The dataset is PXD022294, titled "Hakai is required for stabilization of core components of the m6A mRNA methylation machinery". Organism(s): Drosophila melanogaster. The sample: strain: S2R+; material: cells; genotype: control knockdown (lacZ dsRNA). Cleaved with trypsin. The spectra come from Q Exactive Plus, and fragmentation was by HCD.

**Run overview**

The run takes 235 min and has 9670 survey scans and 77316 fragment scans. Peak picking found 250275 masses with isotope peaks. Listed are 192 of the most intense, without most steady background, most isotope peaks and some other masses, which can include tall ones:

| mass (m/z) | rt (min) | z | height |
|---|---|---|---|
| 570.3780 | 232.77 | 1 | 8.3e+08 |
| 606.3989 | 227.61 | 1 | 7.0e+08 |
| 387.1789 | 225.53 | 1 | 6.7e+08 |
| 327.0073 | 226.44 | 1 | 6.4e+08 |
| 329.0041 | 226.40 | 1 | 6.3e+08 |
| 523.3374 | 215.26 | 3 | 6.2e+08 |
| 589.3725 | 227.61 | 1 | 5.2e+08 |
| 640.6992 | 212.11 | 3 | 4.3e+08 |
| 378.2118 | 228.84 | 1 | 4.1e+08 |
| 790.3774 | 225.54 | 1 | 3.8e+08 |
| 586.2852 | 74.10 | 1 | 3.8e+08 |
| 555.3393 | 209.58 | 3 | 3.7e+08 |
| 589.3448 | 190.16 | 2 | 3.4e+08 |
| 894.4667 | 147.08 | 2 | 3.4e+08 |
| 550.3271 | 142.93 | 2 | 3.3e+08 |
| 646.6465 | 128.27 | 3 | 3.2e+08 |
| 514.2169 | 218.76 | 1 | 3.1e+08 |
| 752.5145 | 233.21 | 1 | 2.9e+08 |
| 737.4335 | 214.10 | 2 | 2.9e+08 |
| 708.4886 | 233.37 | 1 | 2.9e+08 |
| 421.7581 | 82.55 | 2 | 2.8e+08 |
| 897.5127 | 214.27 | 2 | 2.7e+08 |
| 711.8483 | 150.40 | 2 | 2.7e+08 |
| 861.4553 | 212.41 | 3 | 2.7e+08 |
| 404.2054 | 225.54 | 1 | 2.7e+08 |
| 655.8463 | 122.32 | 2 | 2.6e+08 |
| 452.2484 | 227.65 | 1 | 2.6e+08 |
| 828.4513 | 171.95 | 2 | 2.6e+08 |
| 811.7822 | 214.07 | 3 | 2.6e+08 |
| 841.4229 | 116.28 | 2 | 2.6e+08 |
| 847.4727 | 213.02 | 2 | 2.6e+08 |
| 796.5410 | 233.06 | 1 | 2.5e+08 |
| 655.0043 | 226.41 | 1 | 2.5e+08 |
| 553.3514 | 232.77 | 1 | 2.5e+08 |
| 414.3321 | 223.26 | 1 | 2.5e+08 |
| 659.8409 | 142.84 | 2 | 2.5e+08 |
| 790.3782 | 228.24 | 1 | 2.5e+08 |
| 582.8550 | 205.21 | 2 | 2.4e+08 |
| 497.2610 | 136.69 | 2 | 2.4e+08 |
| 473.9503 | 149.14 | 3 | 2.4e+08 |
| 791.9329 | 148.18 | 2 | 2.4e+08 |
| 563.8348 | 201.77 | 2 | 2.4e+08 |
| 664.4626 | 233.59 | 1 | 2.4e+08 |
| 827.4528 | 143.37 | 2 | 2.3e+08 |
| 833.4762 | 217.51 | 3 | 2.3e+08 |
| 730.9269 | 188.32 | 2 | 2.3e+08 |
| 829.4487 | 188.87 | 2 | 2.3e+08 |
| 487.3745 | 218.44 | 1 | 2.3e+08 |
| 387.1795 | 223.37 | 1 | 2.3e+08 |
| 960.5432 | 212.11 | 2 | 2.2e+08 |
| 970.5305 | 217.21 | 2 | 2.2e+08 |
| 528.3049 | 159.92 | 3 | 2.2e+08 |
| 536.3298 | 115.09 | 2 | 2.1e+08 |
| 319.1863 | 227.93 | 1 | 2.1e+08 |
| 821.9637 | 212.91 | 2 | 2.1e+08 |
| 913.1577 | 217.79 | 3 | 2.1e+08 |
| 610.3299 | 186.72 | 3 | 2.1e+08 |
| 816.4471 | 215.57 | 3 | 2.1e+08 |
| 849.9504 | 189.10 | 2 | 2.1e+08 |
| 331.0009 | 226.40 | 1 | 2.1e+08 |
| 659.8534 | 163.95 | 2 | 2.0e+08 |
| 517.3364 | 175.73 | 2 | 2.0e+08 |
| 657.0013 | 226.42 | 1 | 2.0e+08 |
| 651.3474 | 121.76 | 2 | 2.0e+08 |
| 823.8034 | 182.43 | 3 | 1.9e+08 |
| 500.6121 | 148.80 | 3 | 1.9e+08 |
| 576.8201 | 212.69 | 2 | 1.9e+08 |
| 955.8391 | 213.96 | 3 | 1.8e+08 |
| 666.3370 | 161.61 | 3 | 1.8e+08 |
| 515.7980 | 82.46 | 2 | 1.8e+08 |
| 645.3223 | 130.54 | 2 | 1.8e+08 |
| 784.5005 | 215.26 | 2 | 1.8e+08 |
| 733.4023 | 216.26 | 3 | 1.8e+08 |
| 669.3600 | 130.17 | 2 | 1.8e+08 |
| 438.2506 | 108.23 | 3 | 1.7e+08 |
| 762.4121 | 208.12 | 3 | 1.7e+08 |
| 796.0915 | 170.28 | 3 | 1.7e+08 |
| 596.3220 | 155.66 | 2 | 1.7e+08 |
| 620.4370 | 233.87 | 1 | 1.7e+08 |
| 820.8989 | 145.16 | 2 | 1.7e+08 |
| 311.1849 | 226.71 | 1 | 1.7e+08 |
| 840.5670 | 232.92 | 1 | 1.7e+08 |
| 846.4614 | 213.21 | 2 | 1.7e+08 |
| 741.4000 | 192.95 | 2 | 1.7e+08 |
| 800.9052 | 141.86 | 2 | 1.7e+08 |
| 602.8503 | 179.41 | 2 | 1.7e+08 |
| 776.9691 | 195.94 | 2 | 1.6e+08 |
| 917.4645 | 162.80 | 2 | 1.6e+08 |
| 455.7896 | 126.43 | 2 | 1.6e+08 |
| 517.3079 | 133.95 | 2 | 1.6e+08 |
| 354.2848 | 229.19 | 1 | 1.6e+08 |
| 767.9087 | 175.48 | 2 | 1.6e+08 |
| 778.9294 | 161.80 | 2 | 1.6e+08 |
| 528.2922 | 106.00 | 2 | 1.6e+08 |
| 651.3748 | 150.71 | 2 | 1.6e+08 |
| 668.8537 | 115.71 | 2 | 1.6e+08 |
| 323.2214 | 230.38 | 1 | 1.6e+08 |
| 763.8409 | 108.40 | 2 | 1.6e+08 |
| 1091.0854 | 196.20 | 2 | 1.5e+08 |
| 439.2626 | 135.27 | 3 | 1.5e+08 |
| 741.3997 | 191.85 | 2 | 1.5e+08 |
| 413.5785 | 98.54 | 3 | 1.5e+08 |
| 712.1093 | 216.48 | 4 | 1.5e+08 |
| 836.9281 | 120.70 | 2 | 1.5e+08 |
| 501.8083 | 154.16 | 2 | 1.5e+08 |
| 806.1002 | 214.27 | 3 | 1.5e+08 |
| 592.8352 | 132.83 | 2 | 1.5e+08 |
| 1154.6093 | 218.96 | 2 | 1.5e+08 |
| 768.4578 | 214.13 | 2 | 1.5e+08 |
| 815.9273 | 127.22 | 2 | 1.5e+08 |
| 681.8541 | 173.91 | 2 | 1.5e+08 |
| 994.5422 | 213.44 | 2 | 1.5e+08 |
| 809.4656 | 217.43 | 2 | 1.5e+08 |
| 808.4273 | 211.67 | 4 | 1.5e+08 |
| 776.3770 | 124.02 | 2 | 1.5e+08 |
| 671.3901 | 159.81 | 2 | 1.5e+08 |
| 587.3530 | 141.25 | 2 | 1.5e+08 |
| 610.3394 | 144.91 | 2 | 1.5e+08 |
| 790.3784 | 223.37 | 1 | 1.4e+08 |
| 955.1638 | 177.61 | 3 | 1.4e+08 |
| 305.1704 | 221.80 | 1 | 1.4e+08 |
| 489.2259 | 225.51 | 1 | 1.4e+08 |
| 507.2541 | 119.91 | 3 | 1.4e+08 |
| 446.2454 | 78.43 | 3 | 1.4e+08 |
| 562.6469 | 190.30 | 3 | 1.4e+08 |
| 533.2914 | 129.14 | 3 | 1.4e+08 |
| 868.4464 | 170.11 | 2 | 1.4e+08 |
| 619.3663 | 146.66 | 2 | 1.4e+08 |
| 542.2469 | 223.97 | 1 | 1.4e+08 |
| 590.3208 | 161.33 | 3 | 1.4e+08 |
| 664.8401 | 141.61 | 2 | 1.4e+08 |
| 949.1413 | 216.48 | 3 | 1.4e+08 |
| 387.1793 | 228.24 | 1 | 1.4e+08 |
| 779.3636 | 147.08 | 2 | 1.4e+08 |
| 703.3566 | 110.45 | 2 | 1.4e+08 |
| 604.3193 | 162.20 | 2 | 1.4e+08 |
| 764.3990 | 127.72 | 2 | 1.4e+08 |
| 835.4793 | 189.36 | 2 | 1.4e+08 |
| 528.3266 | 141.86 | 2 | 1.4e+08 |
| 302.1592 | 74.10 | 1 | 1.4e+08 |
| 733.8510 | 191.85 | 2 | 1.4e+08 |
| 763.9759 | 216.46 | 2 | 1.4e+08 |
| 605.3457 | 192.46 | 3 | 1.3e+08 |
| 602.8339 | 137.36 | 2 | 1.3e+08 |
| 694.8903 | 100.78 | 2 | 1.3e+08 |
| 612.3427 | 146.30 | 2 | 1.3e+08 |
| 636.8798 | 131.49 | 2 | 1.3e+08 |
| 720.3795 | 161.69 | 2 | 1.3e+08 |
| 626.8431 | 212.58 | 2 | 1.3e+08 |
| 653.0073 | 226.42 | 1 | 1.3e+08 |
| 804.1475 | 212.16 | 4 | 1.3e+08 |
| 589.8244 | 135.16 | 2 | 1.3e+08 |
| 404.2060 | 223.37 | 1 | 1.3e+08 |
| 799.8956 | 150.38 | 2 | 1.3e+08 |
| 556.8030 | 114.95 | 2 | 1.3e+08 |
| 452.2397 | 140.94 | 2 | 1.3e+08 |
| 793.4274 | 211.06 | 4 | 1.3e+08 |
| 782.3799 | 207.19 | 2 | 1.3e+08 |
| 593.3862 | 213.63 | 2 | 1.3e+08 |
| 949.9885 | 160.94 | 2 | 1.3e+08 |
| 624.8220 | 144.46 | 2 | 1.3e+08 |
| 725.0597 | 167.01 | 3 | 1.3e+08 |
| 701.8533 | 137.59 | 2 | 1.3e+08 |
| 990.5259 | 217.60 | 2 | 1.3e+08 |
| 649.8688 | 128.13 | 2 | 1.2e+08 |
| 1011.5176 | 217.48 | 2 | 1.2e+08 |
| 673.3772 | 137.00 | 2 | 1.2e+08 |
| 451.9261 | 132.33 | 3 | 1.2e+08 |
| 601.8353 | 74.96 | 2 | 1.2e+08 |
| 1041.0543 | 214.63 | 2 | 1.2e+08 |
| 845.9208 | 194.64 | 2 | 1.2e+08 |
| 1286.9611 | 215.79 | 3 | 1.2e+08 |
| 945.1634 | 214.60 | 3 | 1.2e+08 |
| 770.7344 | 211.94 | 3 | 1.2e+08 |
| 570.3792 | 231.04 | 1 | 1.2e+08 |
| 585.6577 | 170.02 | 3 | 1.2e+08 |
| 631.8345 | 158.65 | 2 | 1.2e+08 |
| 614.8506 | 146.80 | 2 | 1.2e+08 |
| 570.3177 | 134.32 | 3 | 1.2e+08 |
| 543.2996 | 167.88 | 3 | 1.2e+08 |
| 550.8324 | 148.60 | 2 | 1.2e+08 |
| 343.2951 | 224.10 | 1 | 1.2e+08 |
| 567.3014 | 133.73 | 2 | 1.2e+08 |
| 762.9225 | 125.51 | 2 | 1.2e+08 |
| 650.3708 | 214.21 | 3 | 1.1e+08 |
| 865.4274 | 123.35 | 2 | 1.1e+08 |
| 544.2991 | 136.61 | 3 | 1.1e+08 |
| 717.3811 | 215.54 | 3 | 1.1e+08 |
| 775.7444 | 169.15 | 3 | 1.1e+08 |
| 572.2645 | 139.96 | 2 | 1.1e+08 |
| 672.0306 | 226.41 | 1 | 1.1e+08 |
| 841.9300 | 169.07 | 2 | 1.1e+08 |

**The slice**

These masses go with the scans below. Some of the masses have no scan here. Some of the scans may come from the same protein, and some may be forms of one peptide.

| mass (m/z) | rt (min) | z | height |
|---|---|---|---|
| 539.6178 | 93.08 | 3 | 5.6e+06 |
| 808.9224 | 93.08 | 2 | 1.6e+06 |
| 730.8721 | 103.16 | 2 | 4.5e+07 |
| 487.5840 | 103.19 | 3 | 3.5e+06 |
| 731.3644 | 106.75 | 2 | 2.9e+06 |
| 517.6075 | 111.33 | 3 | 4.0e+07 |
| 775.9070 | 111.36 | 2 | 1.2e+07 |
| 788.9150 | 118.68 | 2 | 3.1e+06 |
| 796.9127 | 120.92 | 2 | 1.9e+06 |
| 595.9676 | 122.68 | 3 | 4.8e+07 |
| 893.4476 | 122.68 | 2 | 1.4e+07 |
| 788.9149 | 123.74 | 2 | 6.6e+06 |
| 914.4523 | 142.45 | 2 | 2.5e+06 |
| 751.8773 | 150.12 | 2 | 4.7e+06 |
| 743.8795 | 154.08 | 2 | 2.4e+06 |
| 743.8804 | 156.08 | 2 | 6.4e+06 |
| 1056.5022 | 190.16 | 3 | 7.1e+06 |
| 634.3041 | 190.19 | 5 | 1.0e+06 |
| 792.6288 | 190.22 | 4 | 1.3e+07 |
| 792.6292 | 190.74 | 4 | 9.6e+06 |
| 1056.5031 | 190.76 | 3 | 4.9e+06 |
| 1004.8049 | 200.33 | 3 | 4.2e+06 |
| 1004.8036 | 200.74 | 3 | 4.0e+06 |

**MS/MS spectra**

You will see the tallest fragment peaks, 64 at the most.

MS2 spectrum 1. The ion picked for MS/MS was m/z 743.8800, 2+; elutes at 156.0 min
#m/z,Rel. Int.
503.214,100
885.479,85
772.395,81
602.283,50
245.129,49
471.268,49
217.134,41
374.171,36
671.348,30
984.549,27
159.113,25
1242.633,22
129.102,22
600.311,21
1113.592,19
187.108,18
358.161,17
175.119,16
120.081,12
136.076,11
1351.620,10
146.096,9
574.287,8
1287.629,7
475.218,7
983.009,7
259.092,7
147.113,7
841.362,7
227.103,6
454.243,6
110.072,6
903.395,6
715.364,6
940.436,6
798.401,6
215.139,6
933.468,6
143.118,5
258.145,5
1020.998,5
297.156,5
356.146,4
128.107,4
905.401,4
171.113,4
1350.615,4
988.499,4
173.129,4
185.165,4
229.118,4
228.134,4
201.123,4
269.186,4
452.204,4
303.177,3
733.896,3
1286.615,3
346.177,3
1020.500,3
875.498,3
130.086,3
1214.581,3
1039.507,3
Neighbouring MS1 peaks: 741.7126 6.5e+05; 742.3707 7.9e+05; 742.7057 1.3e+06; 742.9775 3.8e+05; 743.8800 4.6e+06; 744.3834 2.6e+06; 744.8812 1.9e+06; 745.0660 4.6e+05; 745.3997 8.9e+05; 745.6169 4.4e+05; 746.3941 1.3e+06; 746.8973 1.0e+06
Marked peaks:
  175.119 y(1)
  303.177 y(2)
  471.268 y(4)
  600.311 y(5)
  671.348 y(6)
  772.395 y(7)
  885.479 y(8)
  984.549 y(9)
  1113.592 y(10)
  1242.633 y(11)
  245.129 b(2)
  374.171 b(3)
  503.214 b(4)
  602.283 b(5)
  715.364 b(6)
  454.243 y(4)-NH3
  798.401 b(7)-H2O
  146.096 a(1)
  217.134 a(2)
  346.177 a(3)
  475.218 a(4)
  574.287 a(5)
  201.123 EV-CO internal
  215.139 IT internal
  227.103 EP internal
  229.118 EV internal
  259.092 EE internal
  297.156 PAQ internal
  358.161 EEV internal
  120.081 imm(F)
Candidate sequences: {"[Delta:H(2)C(2)]-FAEEVITAEPAQR": 0.90}
Source protein: Fatty acid synthase (FASN1, B7Z001)

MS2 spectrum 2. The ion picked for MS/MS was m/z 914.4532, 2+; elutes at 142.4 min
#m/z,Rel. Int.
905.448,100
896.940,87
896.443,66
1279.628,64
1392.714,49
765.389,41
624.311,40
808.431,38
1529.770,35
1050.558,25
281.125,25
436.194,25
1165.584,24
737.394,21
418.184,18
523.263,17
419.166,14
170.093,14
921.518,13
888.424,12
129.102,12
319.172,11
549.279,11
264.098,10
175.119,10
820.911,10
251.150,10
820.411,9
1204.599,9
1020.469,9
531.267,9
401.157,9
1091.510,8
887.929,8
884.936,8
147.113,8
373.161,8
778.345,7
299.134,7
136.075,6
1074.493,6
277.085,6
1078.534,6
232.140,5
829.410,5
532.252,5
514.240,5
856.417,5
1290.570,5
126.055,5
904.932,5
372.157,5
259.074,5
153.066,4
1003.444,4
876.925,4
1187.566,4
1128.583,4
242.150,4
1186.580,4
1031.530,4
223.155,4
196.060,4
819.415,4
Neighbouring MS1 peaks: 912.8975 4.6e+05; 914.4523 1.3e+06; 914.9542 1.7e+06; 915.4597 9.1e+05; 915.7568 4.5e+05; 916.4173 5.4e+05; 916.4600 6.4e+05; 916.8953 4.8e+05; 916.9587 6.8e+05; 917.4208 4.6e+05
Marked peaks: no assignments
Candidate sequences: no confident match

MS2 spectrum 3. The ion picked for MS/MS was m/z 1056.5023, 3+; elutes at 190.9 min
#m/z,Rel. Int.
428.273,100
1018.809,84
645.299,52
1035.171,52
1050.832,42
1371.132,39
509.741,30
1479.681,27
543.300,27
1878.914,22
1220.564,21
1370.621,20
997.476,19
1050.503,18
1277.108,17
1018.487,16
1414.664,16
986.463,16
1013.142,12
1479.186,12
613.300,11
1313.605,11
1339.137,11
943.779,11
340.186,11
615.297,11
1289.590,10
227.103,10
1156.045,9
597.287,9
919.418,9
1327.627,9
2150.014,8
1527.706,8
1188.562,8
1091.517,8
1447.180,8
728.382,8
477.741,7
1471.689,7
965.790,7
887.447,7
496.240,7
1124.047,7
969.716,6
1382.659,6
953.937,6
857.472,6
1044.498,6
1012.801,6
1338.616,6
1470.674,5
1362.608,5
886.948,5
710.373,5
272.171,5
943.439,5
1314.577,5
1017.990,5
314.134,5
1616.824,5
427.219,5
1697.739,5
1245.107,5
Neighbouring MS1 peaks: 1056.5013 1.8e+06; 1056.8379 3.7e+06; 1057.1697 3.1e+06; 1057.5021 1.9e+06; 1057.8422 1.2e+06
Marked peaks:
  428.273 y(3)
  543.300 y(4)
  1018.487 y(8)
  509.741 y(8)++
  1289.590 y(11)
  645.299 y(11)++
  953.937 y(16)++
  1091.517 y(18)++
  1156.045 y(19)++
  1220.564 y(20)++
  1277.108 y(21)++
  1327.627 y(22)++
  1371.132 y(23)++
  1414.664 y(24)++
  943.439 y(24)+++
  1479.186 y(25)++
  1527.706 y(26)++
  1018.809 y(26)+++
  340.186 b(3)
  427.219 b(4)
  615.297 b(6)
  728.382 b(7)
  986.463 b(9)
  1616.824 b(14)
  1878.914 b(16)
  2150.014 b(19)
  1370.621 b(24)++
  477.741 y(8)-CH4SO++
  613.300 y(11)-CH4SO++
  1124.047 y(19)-CH4SO++
  1188.562 y(20)-CH4SO++
  1245.107 y(21)-CH4SO++
  1382.659 y(24)-CH4SO++
  1447.180 y(25)-CH4SO++
  1470.674 y(25)-NH3++
  496.240 b(5)-H2O
  597.287 b(6)-H2O
  710.373 b(7)-H2O
  1035.171 precursor-CH4SO+++
  1050.503 precursor-H2O+++
  1050.832 precursor-NH3+++
  227.103 PE internal
  314.134 PES internal
  943.779 y(24)+++ 13C
  1479.681 y(25)++ 13C
Candidate sequences: {"LPESSTIEEFKQNLFDGVDM[Oxidation]VNDDPRR": 0.99}
Source protein: Fatty acid synthase (FASN1, B7Z001)

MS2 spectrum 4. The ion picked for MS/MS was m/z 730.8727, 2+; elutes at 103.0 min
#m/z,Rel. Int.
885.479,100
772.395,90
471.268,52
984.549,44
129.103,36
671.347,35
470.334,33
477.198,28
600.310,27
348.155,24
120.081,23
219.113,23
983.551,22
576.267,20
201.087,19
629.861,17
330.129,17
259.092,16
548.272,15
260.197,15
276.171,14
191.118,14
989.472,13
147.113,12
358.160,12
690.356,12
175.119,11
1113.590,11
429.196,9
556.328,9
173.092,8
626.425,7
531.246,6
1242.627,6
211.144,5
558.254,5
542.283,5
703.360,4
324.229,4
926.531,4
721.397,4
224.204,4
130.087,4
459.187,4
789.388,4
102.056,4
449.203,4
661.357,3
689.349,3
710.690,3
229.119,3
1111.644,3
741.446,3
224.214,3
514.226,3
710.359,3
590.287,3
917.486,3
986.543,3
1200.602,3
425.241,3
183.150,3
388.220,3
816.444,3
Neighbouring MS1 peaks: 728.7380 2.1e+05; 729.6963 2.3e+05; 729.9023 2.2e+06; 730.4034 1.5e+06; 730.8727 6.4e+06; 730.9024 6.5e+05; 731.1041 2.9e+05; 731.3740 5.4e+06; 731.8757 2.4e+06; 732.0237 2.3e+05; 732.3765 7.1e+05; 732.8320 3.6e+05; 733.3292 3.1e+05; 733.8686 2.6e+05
Against scan 1, the neutral mass is about 26.01 Da lighter. Recurring here: scan 1's y(4), y(5), y(6), y(7), y(8), y(9), y(10) and y(11). Moved by the same mass: scan 1's b(2) to 219.113, b(3) to 348.155, b(4) to 477.198, b(5) to 576.267, b(6) to 689.349.
Marked peaks:
  175.119 y(1)
  471.268 y(4)
  600.310 y(5)
  671.347 y(6)
  772.395 y(7)
  885.479 y(8)
  984.549 y(9)
  1113.590 y(10)
  1242.627 y(11)
  219.113 b(2)
  348.155 b(3)
  477.198 b(4)
  576.267 b(5)
  689.349 b(6)
  459.187 b(4)-H2O
  558.254 b(5)-H2O
  191.118 a(2)
  449.203 a(4)
  548.272 a(5)
  661.357 a(6)
  173.092 TA internal
  229.119 EV internal
  259.092 EE internal
  330.129 AEE internal
  358.160 EEV internal
  429.196 AEEV internal
  102.056 imm(E)
  120.081 imm(F)
Candidate sequences: {"FAEEVITAEPAQR": 0.99}
Source protein: Fatty acid synthase (FASN1, B7Z001)
Likely interfering peptide: AEFKGGQDGVPILK, 2+, precursor 729.90. Ions: y(1) 147.113, b(2) 201.087, y(2) 260.197, y(4) 470.334, y(6) 626.425, y(7) 741.446, y(9) 926.531, y(10) 983.551, b(10) 989.472, y(11) 1111.644

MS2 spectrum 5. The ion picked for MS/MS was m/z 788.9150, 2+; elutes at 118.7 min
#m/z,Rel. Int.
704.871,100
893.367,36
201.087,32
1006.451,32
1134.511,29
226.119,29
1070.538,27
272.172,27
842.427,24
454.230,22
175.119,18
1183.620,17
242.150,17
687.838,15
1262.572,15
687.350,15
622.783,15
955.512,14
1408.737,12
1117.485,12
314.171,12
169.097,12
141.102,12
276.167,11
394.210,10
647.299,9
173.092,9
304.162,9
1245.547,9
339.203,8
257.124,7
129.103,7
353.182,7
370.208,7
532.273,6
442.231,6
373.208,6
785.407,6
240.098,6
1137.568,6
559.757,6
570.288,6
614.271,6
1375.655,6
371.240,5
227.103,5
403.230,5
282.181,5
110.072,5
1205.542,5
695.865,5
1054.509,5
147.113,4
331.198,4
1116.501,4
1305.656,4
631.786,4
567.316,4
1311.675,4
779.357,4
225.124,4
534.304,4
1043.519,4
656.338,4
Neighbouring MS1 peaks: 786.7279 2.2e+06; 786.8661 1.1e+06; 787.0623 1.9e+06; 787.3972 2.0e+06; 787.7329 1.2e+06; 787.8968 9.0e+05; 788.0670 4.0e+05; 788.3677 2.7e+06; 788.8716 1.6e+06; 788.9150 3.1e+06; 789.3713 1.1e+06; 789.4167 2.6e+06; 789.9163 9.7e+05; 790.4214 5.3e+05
Marked peaks:
  175.119 y(1)
  272.172 y(2)
  371.240 y(3)
  534.304 y(4)
  785.407 y(7)
  842.427 y(8)
  955.512 y(9)
  1070.538 y(10)
  1183.620 y(11)
  1311.675 y(12)
  656.338 y(12)++
  1408.737 y(13)
  704.871 y(13)++
  169.097 b(2)
  394.210 b(4)
  1043.519 b(11)
  1305.656 b(13)
  695.865 y(13)-H2O++
  141.102 a(2)
  339.203 PQL internal
  454.230 PQLD internal
  567.316 PQLDL internal
  110.072 imm(H)
Candidate sequences: {"[Delta:H(2)C(2)]-AAPQLDLGGGHYVPR": 0.85}
Source protein: Fatty acid synthase (FASN1, B7Z001)

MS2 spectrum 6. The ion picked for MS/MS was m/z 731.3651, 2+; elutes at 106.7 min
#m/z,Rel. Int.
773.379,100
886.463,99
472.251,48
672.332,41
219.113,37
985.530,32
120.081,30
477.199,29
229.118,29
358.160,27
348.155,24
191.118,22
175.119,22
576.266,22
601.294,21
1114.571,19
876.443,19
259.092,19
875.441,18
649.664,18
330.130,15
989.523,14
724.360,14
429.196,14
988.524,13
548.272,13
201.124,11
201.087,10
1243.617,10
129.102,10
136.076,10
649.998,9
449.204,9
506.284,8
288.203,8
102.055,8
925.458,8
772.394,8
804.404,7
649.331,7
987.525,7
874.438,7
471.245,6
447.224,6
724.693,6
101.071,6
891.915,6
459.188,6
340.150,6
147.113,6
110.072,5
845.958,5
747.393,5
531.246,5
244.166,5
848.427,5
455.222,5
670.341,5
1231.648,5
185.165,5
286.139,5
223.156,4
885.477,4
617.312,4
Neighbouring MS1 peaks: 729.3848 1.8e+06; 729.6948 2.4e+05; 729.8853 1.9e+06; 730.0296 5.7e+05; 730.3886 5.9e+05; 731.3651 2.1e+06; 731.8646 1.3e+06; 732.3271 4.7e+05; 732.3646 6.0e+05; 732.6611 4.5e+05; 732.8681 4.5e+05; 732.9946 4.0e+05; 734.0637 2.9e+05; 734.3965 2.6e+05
Relative to scan 4, the neutral mass is about 0.98 Da heavier. Shared peaks include scan 4's b(2), b(3), b(4), b(5) and y(1). Shifted by that mass: scan 4's y(4) to 472.251, y(5) to 601.294, y(6) to 672.332, y(7) to 773.379, y(8) to 886.463.
Marked peaks:
  175.119 y(1)
  472.251 y(4)
  601.294 y(5)
  672.332 y(6)
  773.379 y(7)
  886.463 y(8)
  985.530 y(9)
  1114.571 y(10)
  1243.617 y(11)
  219.113 b(2)
  348.155 b(3)
  477.199 b(4)
  576.266 b(5)
  455.222 y(4)-NH3
  459.188 b(4)-H2O
  772.394 b(7)-H2O
  191.118 a(2)
  449.204 a(4)
  548.272 a(5)
  201.087 AE internal
  201.124 EV-CO internal
  229.118 EV internal
  259.092 EE internal
  330.130 AEE internal
  340.150 EEV-H2O internal
  358.160 EEV internal
  429.196 AEEV internal
  471.245 EEVI internal
  102.055 imm(E)
  120.081 imm(F)
Candidate sequences: {"FAEEVITAEPAQ[Deamidated]R": 0.95}
Source protein: Fatty acid synthase (FASN1, B7Z001)

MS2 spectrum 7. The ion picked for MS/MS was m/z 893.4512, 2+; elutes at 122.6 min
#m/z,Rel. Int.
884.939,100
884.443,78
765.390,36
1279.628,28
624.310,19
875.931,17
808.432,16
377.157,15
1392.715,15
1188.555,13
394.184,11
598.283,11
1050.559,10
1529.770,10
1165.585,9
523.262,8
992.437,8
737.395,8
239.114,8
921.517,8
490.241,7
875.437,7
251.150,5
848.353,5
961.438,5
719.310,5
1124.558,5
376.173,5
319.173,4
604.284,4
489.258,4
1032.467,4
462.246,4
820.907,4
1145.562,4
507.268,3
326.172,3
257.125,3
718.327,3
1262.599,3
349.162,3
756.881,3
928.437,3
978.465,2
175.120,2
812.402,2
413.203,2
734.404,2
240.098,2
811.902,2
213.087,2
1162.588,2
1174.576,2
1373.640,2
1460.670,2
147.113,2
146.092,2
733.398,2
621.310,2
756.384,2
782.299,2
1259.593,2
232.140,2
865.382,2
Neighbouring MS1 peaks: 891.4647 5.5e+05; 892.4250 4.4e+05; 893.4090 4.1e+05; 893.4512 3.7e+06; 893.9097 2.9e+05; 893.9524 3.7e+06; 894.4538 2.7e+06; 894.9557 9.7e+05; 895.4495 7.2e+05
Marked peaks:
  175.120 y(1)
  232.140 y(2)
  319.173 y(3)
  523.262 y(5)
  624.310 y(6)
  737.395 y(7)
  808.432 y(8)
  921.517 y(9)
  1050.559 y(10)
  1165.585 y(11)
  1279.628 y(12)
  1392.715 y(13)
  1529.770 y(14)
  765.390 y(14)++
  257.125 b(2)
  394.184 b(3)
  507.268 b(4)
  621.310 b(5)
  865.382 b(7)
  978.465 b(8)
  1162.588 b(10)
  1262.599 y(12)-NH3
  756.384 y(14)-H2O++
  756.881 y(14)-NH3++
  820.907 y(15)-NH3++
  239.114 b(2)-H2O
  240.098 b(2)-NH3
  376.173 b(3)-H2O
  377.157 b(3)-NH3
  489.258 b(4)-H2O
  490.241 b(4)-NH3
  604.284 b(5)-NH3
  718.327 b(6)-H2O
  719.310 b(6)-NH3
  848.353 b(7)-NH3
  961.438 b(8)-NH3
  1032.467 b(9)-NH3
  1145.562 b(10)-NH3
  884.443 precursor-H2O++
  884.939 precursor-NH3++
  251.150 HL internal
Candidate sequences: {"QQHLNDEIAITGFSGR": 0.99}
Source protein: Fatty acid synthase (FASN1, B7Z001)
Likely interfering peptide: DPLSNAPVPISDEEM[Oxidation]R, 2+, precursor 893.42. Ions: b(2) 213.087, b(3) 326.172, b(4) 413.203, b(6) 598.283, y(6) 782.299, y(8) 992.437, y(10) 1188.555, y(11) 1259.593, y(12) 1373.640, y(13) 1460.670

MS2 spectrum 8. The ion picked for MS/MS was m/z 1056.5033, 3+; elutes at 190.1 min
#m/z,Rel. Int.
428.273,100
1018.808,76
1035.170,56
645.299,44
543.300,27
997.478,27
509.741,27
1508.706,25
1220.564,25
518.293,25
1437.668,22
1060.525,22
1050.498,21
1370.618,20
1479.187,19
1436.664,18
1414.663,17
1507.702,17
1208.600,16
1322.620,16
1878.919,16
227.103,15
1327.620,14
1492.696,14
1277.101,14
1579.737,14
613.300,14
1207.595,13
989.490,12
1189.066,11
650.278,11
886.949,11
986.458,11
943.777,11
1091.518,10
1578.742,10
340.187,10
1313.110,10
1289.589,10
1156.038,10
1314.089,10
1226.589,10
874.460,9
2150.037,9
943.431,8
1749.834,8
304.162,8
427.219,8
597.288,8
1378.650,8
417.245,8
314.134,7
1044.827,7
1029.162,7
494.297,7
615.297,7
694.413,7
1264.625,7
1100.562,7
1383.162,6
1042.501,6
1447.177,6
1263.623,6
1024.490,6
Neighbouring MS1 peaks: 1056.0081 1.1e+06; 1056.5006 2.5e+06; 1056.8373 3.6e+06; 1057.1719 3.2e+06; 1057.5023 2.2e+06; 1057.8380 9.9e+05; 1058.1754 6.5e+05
Same precursor as scan 3. The peaks in common include that scan's y(18)++, y(19)++, y(20)++, y(21)++, y(22)++, y(24)++, y(25)++ and y(26)+++.
Marked peaks:
  428.273 y(3)
  543.300 y(4)
  509.741 y(8)++
  1289.589 y(11)
  645.299 y(11)++
  1091.518 y(18)++
  1156.038 y(19)++
  1220.564 y(20)++
  1277.101 y(21)++
  1327.620 y(22)++
  1414.663 y(24)++
  1479.187 y(25)++
  1018.808 y(26)+++
  340.187 b(3)
  427.219 b(4)
  615.297 b(6)
  986.458 b(9)
  1878.919 b(16)
  2150.037 b(19)
  1313.110 b(23)++
  1370.618 b(24)++
  613.300 y(11)-CH4SO++
  1447.177 y(25)-CH4SO++
  597.288 b(6)-H2O
  1035.170 precursor-CH4SO+++
  1050.498 precursor-H2O+++
  227.103 PE internal
  314.134 PES internal
Candidate sequences: {"LPESSTIEEFKQNLFDGVDM[Oxidation]VNDDPRR": 0.90}
Source protein: Fatty acid synthase (FASN1, B7Z001)

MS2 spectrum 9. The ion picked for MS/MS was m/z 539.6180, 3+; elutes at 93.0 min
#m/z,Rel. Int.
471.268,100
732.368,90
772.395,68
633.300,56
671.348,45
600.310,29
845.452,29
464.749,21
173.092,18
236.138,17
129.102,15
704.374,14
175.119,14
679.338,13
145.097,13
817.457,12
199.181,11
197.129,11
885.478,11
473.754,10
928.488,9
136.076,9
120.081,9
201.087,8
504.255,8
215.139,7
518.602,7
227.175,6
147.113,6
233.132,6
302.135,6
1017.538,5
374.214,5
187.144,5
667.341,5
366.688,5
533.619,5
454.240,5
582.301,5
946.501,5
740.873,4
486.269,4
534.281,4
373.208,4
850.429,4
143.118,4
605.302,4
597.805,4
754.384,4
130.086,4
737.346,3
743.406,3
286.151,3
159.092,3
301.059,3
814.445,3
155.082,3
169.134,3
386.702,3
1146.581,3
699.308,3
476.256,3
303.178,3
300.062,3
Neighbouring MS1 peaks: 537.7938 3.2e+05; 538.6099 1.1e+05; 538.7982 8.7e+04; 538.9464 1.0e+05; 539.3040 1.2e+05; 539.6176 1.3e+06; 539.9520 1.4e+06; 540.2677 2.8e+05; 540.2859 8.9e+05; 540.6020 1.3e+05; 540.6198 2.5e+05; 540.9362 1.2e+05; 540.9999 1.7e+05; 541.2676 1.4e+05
Relative to scan 4, this peptide measures about 156.10 Da heavier. Recurring here: scan 4's y(1), y(4), y(5), y(6), y(7) and y(8). Moved by the same mass: scan 4's b(3) to 504.255 (b(4) here), b(4) to 633.300 (b(5) here), b(5) to 732.368 (b(6) here), b(6) to 845.452 (b(7) here).
Marked peaks:
  175.119 y(1)
  303.178 y(2)
  374.214 y(3)
  471.268 y(4)
  236.138 y(4)++
  600.310 y(5)
  671.348 y(6)
  772.395 y(7)
  386.702 y(7)++
  885.478 y(8)
  504.255 b(4)
  633.300 b(5)
  732.368 b(6)
  366.688 b(6)++
  845.452 b(7)
  946.501 b(8)
  473.754 b(8)++
  1017.538 b(9)
  1146.581 b(10)
  286.151 y(2)-NH3
  454.240 y(4)-NH3
  582.301 y(5)-H2O
  754.384 y(7)-H2O
  928.488 b(8)-H2O
  464.749 b(8)-H2O++
  605.302 a(5)
  704.374 a(6)
  817.457 a(7)
  533.619 precursor-H2O+++
  145.097 TA-CO internal
  155.082 TA-H2O internal
  173.092 TA internal
  187.144 IT-CO internal
  197.129 IT-H2O internal
  201.087 AE internal
  215.139 IT internal
  302.135 TAE internal
  120.081 imm(F)
Candidate sequences: {"RFAEEVITAEPAQR": 0.99}
Source protein: Fatty acid synthase (FASN1, B7Z001)

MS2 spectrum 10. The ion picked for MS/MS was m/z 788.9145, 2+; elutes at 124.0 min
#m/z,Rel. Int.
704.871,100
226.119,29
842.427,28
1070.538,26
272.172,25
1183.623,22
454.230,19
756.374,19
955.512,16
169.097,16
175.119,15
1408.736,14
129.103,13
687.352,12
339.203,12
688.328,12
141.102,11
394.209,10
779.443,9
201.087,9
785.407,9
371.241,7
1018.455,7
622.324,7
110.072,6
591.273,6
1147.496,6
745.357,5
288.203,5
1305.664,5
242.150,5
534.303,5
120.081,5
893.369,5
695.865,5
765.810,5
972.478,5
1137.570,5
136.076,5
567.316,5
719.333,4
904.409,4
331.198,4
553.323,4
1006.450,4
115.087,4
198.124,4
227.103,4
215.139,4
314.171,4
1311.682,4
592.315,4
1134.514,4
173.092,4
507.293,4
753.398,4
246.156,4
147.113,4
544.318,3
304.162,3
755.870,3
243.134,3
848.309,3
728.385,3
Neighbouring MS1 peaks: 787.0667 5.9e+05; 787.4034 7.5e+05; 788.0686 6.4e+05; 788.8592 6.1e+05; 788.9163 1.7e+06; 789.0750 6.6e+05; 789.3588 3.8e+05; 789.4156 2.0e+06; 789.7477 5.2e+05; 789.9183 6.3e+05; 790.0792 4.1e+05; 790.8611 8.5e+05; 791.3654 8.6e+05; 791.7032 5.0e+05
The same precursor as scan 5, but 5 min later. Shared peaks include scan 5's y(7), y(8), y(9), y(10), y(11), y(12), y(13) and y(13)++.
Marked peaks:
  175.119 y(1)
  272.172 y(2)
  371.241 y(3)
  534.303 y(4)
  728.385 y(6)
  785.407 y(7)
  842.427 y(8)
  955.512 y(9)
  1070.538 y(10)
  1183.623 y(11)
  592.315 y(11)++
  1311.682 y(12)
  1408.736 y(13)
  704.871 y(13)++
  169.097 b(2)
  394.209 b(4)
  507.293 b(5)
  622.324 b(6)
  1305.664 b(13)
  695.865 y(13)-H2O++
  141.102 a(2)
  198.124 PQ-CO internal
  226.119 PQ internal
  242.150 QL internal
  339.203 PQL internal
  454.230 PQLD internal
  567.316 PQLDL internal
  110.072 imm(H)
  136.076 imm(Y)
Candidate sequences: {"[Delta:H(2)C(2)]-AAPQLDLGGGHYVPR": 0.70}
Source protein: Fatty acid synthase (FASN1, B7Z001), if the peptide is right

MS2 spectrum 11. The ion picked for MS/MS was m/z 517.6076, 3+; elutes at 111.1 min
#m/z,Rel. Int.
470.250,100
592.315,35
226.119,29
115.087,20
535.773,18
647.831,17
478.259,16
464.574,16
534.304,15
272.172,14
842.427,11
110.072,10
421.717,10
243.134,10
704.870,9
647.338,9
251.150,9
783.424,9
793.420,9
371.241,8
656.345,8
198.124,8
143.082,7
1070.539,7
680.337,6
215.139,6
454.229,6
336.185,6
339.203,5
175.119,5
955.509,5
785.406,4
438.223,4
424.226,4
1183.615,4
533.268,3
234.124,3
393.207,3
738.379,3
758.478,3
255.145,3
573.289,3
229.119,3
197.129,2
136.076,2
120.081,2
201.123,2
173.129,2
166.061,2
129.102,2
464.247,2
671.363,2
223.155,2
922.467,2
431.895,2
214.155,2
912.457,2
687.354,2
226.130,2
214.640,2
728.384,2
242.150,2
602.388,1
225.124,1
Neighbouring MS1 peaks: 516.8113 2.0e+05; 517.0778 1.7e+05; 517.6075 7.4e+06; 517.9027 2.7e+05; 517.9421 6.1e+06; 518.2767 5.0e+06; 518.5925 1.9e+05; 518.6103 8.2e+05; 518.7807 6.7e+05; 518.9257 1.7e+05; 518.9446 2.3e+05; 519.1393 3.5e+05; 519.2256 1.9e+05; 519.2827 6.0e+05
Relative to scan 5, the neutral mass is about 26.01 Da lighter. Shared peaks include scan 5's y(4), y(7), y(8), y(9), y(10), y(11), y(12)++ and y(13)++. Moved by the same mass: scan 5's b(2) to 143.082.
Marked peaks:
  175.119 y(1)
  272.172 y(2)
  371.241 y(3)
  534.304 y(4)
  671.363 y(5)
  336.185 y(5)++
  728.384 y(6)
  785.406 y(7)
  393.207 y(7)++
  842.427 y(8)
  421.717 y(8)++
  955.509 y(9)
  478.259 y(9)++
  1070.539 y(10)
  535.773 y(10)++
  1183.615 y(11)
  592.315 y(11)++
  656.345 y(12)++
  704.870 y(13)++
  470.250 y(13)+++
  143.082 b(2)
  255.145 y(2)-NH3
  647.338 y(12)-H2O++
  647.831 y(12)-NH3++
  464.247 b(5)-NH3
  680.337 b(14)-NH3++
  115.087 a(2)
  197.129 VP internal
  198.124 PQ-CO internal
  201.123 LD-CO internal
  214.155 QL-CO internal
  226.119 PQ internal
  229.119 LD internal
  242.150 QL internal
  339.203 PQL internal
  454.229 PQLD internal
  110.072 imm(H)
  136.076 imm(Y)
Candidate sequences: {"AAPQLDLGGGHYVPR": 0.99}
Source protein: Fatty acid synthase (FASN1, B7Z001)

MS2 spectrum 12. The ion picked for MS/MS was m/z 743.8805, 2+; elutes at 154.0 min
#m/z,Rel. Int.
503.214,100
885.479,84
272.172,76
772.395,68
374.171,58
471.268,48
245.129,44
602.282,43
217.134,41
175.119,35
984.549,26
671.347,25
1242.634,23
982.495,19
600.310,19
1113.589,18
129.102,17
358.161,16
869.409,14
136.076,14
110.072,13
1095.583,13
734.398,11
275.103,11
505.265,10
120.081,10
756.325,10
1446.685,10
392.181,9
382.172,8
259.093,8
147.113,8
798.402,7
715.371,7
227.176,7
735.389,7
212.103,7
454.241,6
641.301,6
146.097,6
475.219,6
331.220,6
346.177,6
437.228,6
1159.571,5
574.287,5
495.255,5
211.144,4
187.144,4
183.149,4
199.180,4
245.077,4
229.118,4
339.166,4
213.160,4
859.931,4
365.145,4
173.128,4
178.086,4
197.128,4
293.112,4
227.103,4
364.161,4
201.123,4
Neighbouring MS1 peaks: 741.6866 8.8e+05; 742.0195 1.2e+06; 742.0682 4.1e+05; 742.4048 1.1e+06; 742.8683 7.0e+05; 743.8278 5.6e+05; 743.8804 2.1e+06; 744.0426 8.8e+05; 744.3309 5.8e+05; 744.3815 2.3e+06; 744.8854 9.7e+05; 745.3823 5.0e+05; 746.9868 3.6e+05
Same precursor as scan 1, but 2 min earlier. Shared peaks include scan 1's y(4), y(5), y(6), y(7), y(8), y(9), y(10) and y(11).
Marked peaks:
  175.119 y(1)
  471.268 y(4)
  600.310 y(5)
  671.347 y(6)
  772.395 y(7)
  885.479 y(8)
  984.549 y(9)
  1113.589 y(10)
  1242.634 y(11)
  245.129 b(2)
  374.171 b(3)
  503.214 b(4)
  602.282 b(5)
  715.371 b(6)
  454.241 y(4)-NH3
  1095.583 y(10)-H2O
  798.402 b(7)-H2O
  146.097 a(1)
  217.134 a(2)
  346.177 a(3)
  475.219 a(4)
  574.287 a(5)
  201.123 EV-CO internal
  213.160 VI internal
  227.103 EP internal
  229.118 EV internal
  259.093 EE internal
  358.161 EEV internal
  120.081 imm(F)
Candidate sequences: {"[Delta:H(2)C(2)]-FAEEVITAEPAQR": 0.90}
Source protein: Fatty acid synthase (FASN1, B7Z001)

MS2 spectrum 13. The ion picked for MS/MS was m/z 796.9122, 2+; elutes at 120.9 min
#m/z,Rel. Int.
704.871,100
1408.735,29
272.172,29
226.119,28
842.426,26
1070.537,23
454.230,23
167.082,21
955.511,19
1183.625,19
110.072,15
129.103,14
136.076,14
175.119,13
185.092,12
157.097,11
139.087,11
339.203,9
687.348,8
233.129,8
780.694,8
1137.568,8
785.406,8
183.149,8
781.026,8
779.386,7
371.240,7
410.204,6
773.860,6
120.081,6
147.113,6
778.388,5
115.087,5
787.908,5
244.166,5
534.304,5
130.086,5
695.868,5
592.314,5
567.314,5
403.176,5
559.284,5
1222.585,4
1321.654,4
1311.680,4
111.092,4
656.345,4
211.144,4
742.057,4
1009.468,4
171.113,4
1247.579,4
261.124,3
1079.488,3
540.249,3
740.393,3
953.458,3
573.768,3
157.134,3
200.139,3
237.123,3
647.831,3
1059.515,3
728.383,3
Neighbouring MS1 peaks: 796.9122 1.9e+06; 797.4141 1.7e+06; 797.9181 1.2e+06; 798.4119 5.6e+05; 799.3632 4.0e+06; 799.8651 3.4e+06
Compared with scan 11, this peptide measures about 42.01 Da heavier. Recurring here: that scan's y(7), y(8), y(9), y(10), y(11), y(11)++, y(12)++ and y(13)++. Moved by the same mass: that scan's b(2) to 185.092.
Marked peaks:
  175.119 y(1)
  272.172 y(2)
  371.240 y(3)
  534.304 y(4)
  728.383 y(6)
  785.406 y(7)
  842.426 y(8)
  955.511 y(9)
  1070.537 y(10)
  1183.625 y(11)
  592.314 y(11)++
  1311.680 y(12)
  656.345 y(12)++
  1408.735 y(13)
  704.871 y(13)++
  740.393 y(14)++
  185.092 b(2)
  410.204 b(4)
  1059.515 b(11)
  1222.585 b(12)
  1321.654 b(13)
  647.831 y(12)-NH3++
  695.868 y(13)-H2O++
  167.082 b(2)-H2O
  157.097 a(2)
  787.908 precursor-H2O++
  171.113 LG internal
  226.119 PQ internal
  339.203 PQL internal
  454.230 PQLD internal
  567.314 PQLDL internal
  110.072 imm(H)
  136.076 imm(Y)
Candidate sequences: {"[Acetyl]-AAPQLDLGGGHYVPR": 0.85}
Source protein: Fatty acid synthase (FASN1, B7Z001)

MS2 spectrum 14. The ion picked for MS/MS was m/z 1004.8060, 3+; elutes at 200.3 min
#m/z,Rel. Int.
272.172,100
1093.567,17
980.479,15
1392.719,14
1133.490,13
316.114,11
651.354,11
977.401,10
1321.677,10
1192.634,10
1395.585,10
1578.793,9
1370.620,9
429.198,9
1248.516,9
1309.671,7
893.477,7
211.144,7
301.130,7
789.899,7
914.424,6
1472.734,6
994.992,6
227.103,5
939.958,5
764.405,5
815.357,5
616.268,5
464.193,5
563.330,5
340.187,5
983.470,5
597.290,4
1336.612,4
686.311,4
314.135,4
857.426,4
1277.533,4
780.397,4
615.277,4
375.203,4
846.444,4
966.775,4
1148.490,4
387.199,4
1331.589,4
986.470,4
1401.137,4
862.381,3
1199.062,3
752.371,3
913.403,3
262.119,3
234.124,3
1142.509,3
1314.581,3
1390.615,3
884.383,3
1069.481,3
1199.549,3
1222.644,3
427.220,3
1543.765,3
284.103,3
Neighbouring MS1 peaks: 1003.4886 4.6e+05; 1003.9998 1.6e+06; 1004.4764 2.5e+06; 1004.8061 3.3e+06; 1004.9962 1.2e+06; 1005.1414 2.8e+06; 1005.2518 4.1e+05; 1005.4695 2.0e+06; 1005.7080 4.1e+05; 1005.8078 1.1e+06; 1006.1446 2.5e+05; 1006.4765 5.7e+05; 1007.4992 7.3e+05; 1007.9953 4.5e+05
Marked peaks:
  272.172 y(2)
  387.199 y(3)
  616.268 y(5)
  862.381 y(7)
  977.401 y(8)
  1133.490 y(10)
  1248.516 y(11)
  1395.585 y(12)
  1142.509 y(19)++
  1199.062 y(20)++
  1336.612 y(23)++
  1401.137 y(24)++
  966.775 y(25)+++
  211.144 b(2)
  340.187 b(3)
  427.220 b(4)
  857.426 b(8)
  986.470 b(9)
  752.371 b(13)++
  939.958 b(16)++
  1370.620 b(24)++
  913.403 y(8)-CH4SO
  1331.589 y(12)-CH4SO
  1069.481 y(18)-NH3++
  597.290 b(6)-H2O
  227.103 PE internal
  314.135 PES internal
  375.203 NLF internal
Candidate sequences: {"LPESSTIEEFKQNLFDGVDM[Oxidation]VNDDPR at M+1": 0.99}
Source protein: Fatty acid synthase (FASN1, B7Z001)

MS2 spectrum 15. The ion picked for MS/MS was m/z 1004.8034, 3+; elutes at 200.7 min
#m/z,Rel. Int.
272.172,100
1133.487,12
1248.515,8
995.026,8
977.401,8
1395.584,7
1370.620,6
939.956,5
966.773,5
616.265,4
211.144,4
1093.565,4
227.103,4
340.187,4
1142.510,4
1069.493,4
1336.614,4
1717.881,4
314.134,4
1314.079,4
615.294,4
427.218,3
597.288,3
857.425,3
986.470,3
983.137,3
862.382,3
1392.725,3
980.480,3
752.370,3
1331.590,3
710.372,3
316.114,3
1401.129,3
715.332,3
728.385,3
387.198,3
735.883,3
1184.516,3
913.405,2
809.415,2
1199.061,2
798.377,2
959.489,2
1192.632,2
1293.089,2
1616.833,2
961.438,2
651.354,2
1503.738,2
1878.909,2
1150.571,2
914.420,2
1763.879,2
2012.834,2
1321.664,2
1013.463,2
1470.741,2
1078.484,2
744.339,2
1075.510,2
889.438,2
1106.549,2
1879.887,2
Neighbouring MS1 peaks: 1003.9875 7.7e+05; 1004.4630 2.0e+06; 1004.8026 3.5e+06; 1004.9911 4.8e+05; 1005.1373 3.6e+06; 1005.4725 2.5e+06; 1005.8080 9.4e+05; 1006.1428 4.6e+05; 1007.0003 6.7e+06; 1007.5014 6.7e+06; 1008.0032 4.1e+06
Marked peaks:
  272.172 y(2)
  387.198 y(3)
  616.265 y(5)
  715.332 y(6)
  862.382 y(7)
  977.401 y(8)
  1133.487 y(10)
  1248.515 y(11)
  1395.584 y(12)
  1013.463 y(17)++
  1142.510 y(19)++
  1199.061 y(20)++
  1293.089 y(22)++
  1336.614 y(23)++
  1401.129 y(24)++
  966.773 y(25)+++
  211.144 b(2)
  340.187 b(3)
  427.218 b(4)
  615.294 b(6)
  728.385 b(7)
  857.425 b(8)
  986.470 b(9)
  1503.738 b(13)
  752.370 b(13)++
  1616.833 b(14)
  1763.879 b(15)
  1878.909 b(16)
  939.956 b(16)++
  1075.510 b(19)++
  1370.620 b(24)++
  798.377 y(7)-CH4SO
  913.405 y(8)-CH4SO
  1184.516 y(11)-CH4SO
  1331.590 y(12)-CH4SO
  1069.493 y(18)-NH3++
  597.288 b(6)-H2O
  710.372 b(7)-H2O
  983.137 precursor-CH4SO+++
  227.103 PE internal
  314.134 PES internal
Candidate sequences: {"LPESSTIEEFKQNLFDGVDM[Oxidation]VNDDPR at M+1": 0.99}
Source protein: Fatty acid synthase (FASN1, B7Z001)

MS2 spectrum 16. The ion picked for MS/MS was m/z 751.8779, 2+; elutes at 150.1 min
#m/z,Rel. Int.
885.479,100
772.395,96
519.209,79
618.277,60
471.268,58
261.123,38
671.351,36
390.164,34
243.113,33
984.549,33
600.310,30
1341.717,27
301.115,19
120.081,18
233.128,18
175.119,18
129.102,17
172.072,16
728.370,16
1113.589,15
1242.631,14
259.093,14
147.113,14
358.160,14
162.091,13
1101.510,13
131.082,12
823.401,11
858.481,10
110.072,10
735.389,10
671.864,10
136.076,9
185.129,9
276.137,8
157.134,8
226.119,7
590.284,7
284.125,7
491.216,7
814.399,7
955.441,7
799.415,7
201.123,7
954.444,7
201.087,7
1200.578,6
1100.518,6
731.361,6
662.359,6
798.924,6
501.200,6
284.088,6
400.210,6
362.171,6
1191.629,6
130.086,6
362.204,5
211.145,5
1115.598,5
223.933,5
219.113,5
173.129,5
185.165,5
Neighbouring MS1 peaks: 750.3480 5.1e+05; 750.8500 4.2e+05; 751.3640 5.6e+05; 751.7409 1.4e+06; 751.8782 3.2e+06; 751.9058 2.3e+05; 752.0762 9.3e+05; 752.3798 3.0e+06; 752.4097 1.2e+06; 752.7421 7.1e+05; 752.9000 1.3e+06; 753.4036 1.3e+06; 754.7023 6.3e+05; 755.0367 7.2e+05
Compared with scan 4, the neutral mass is about 42.01 Da heavier. The peaks in common include scan 4's y(4), y(5), y(6), y(7), y(8), y(9), y(10) and y(11). Moved by the same mass: scan 4's b(2) to 261.123, b(3) to 390.164, b(4) to 519.209, b(5) to 618.277, b(6) to 731.361.
Marked peaks:
  175.119 y(1)
  471.268 y(4)
  600.310 y(5)
  671.351 y(6)
  772.395 y(7)
  885.479 y(8)
  984.549 y(9)
  1113.589 y(10)
  1242.631 y(11)
  261.123 b(2)
  390.164 b(3)
  519.209 b(4)
  618.277 b(5)
  731.361 b(6)
  1200.578 b(11)
  243.113 b(2)-H2O
  501.200 b(4)-H2O
  814.399 b(7)-H2O
  162.091 a(1)
  233.128 a(2)
  362.171 a(3)
  491.216 a(4)
  590.284 a(5)
  201.087 AE internal
  259.093 EE internal
  358.160 EEV internal
  120.081 imm(F)
Candidate sequences: {"[Acetyl]-FAEEVITAEPAQR": 0.80}
Source protein: Fatty acid synthase (FASN1, B7Z001), if the peptide is right

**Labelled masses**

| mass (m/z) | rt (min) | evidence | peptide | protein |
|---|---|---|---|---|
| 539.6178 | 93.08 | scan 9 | RFAEEVITAEPAQR | FASN1 |
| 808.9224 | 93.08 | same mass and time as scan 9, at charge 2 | RFAEEVITAEPAQR | FASN1 |
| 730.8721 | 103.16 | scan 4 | FAEEVITAEPAQR | FASN1 |
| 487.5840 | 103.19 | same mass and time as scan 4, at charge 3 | FAEEVITAEPAQR | FASN1 |
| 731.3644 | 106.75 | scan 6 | FAEEVITAEPAQ[Deamidated]R | FASN1 |
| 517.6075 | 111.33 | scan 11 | AAPQLDLGGGHYVPR | FASN1 |
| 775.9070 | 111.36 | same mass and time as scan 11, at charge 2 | AAPQLDLGGGHYVPR | FASN1 |
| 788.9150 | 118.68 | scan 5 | [Delta:H(2)C(2)]-AAPQLDLGGGHYVPR | FASN1 |
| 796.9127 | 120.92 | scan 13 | [Acetyl]-AAPQLDLGGGHYVPR | FASN1 |
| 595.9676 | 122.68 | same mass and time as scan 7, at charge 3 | QQHLNDEIAITGFSGR | FASN1 |
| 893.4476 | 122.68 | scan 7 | QQHLNDEIAITGFSGR | FASN1 |
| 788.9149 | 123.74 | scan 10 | [Delta:H(2)C(2)]-AAPQLDLGGGHYVPR (uncertain) | FASN1, if the peptide is right |
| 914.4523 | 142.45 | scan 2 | unknown | - |
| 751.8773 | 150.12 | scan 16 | [Acetyl]-FAEEVITAEPAQR (uncertain) | FASN1, if the peptide is right |
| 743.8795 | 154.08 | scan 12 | [Delta:H(2)C(2)]-FAEEVITAEPAQR | FASN1 |
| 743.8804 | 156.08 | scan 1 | [Delta:H(2)C(2)]-FAEEVITAEPAQR | FASN1 |
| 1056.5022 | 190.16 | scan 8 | LPESSTIEEFKQNLFDGVDM[Oxidation]VNDDPRR | FASN1 |
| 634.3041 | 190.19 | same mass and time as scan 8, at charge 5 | LPESSTIEEFKQNLFDGVDM[Oxidation]VNDDPRR | FASN1 |
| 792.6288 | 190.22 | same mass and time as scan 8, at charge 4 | LPESSTIEEFKQNLFDGVDM[Oxidation]VNDDPRR | FASN1 |
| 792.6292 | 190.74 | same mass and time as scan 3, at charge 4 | LPESSTIEEFKQNLFDGVDM[Oxidation]VNDDPRR | FASN1 |
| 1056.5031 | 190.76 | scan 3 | LPESSTIEEFKQNLFDGVDM[Oxidation]VNDDPRR | FASN1 |
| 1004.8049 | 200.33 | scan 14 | LPESSTIEEFKQNLFDGVDM[Oxidation]VNDDPR at M+1 | FASN1 |
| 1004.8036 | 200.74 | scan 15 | LPESSTIEEFKQNLFDGVDM[Oxidation]VNDDPR at M+1 | FASN1 |

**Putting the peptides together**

- Scans 1, 3, 4, 5, 6, 7, 8, 9, 11, 12, 13, 14 and 15: 6 peptides of Fatty acid synthase (FASN1, B7Z001). These scans cover residues 106-177 of its 2540 residues. Scans 10 and 16 may belong here too.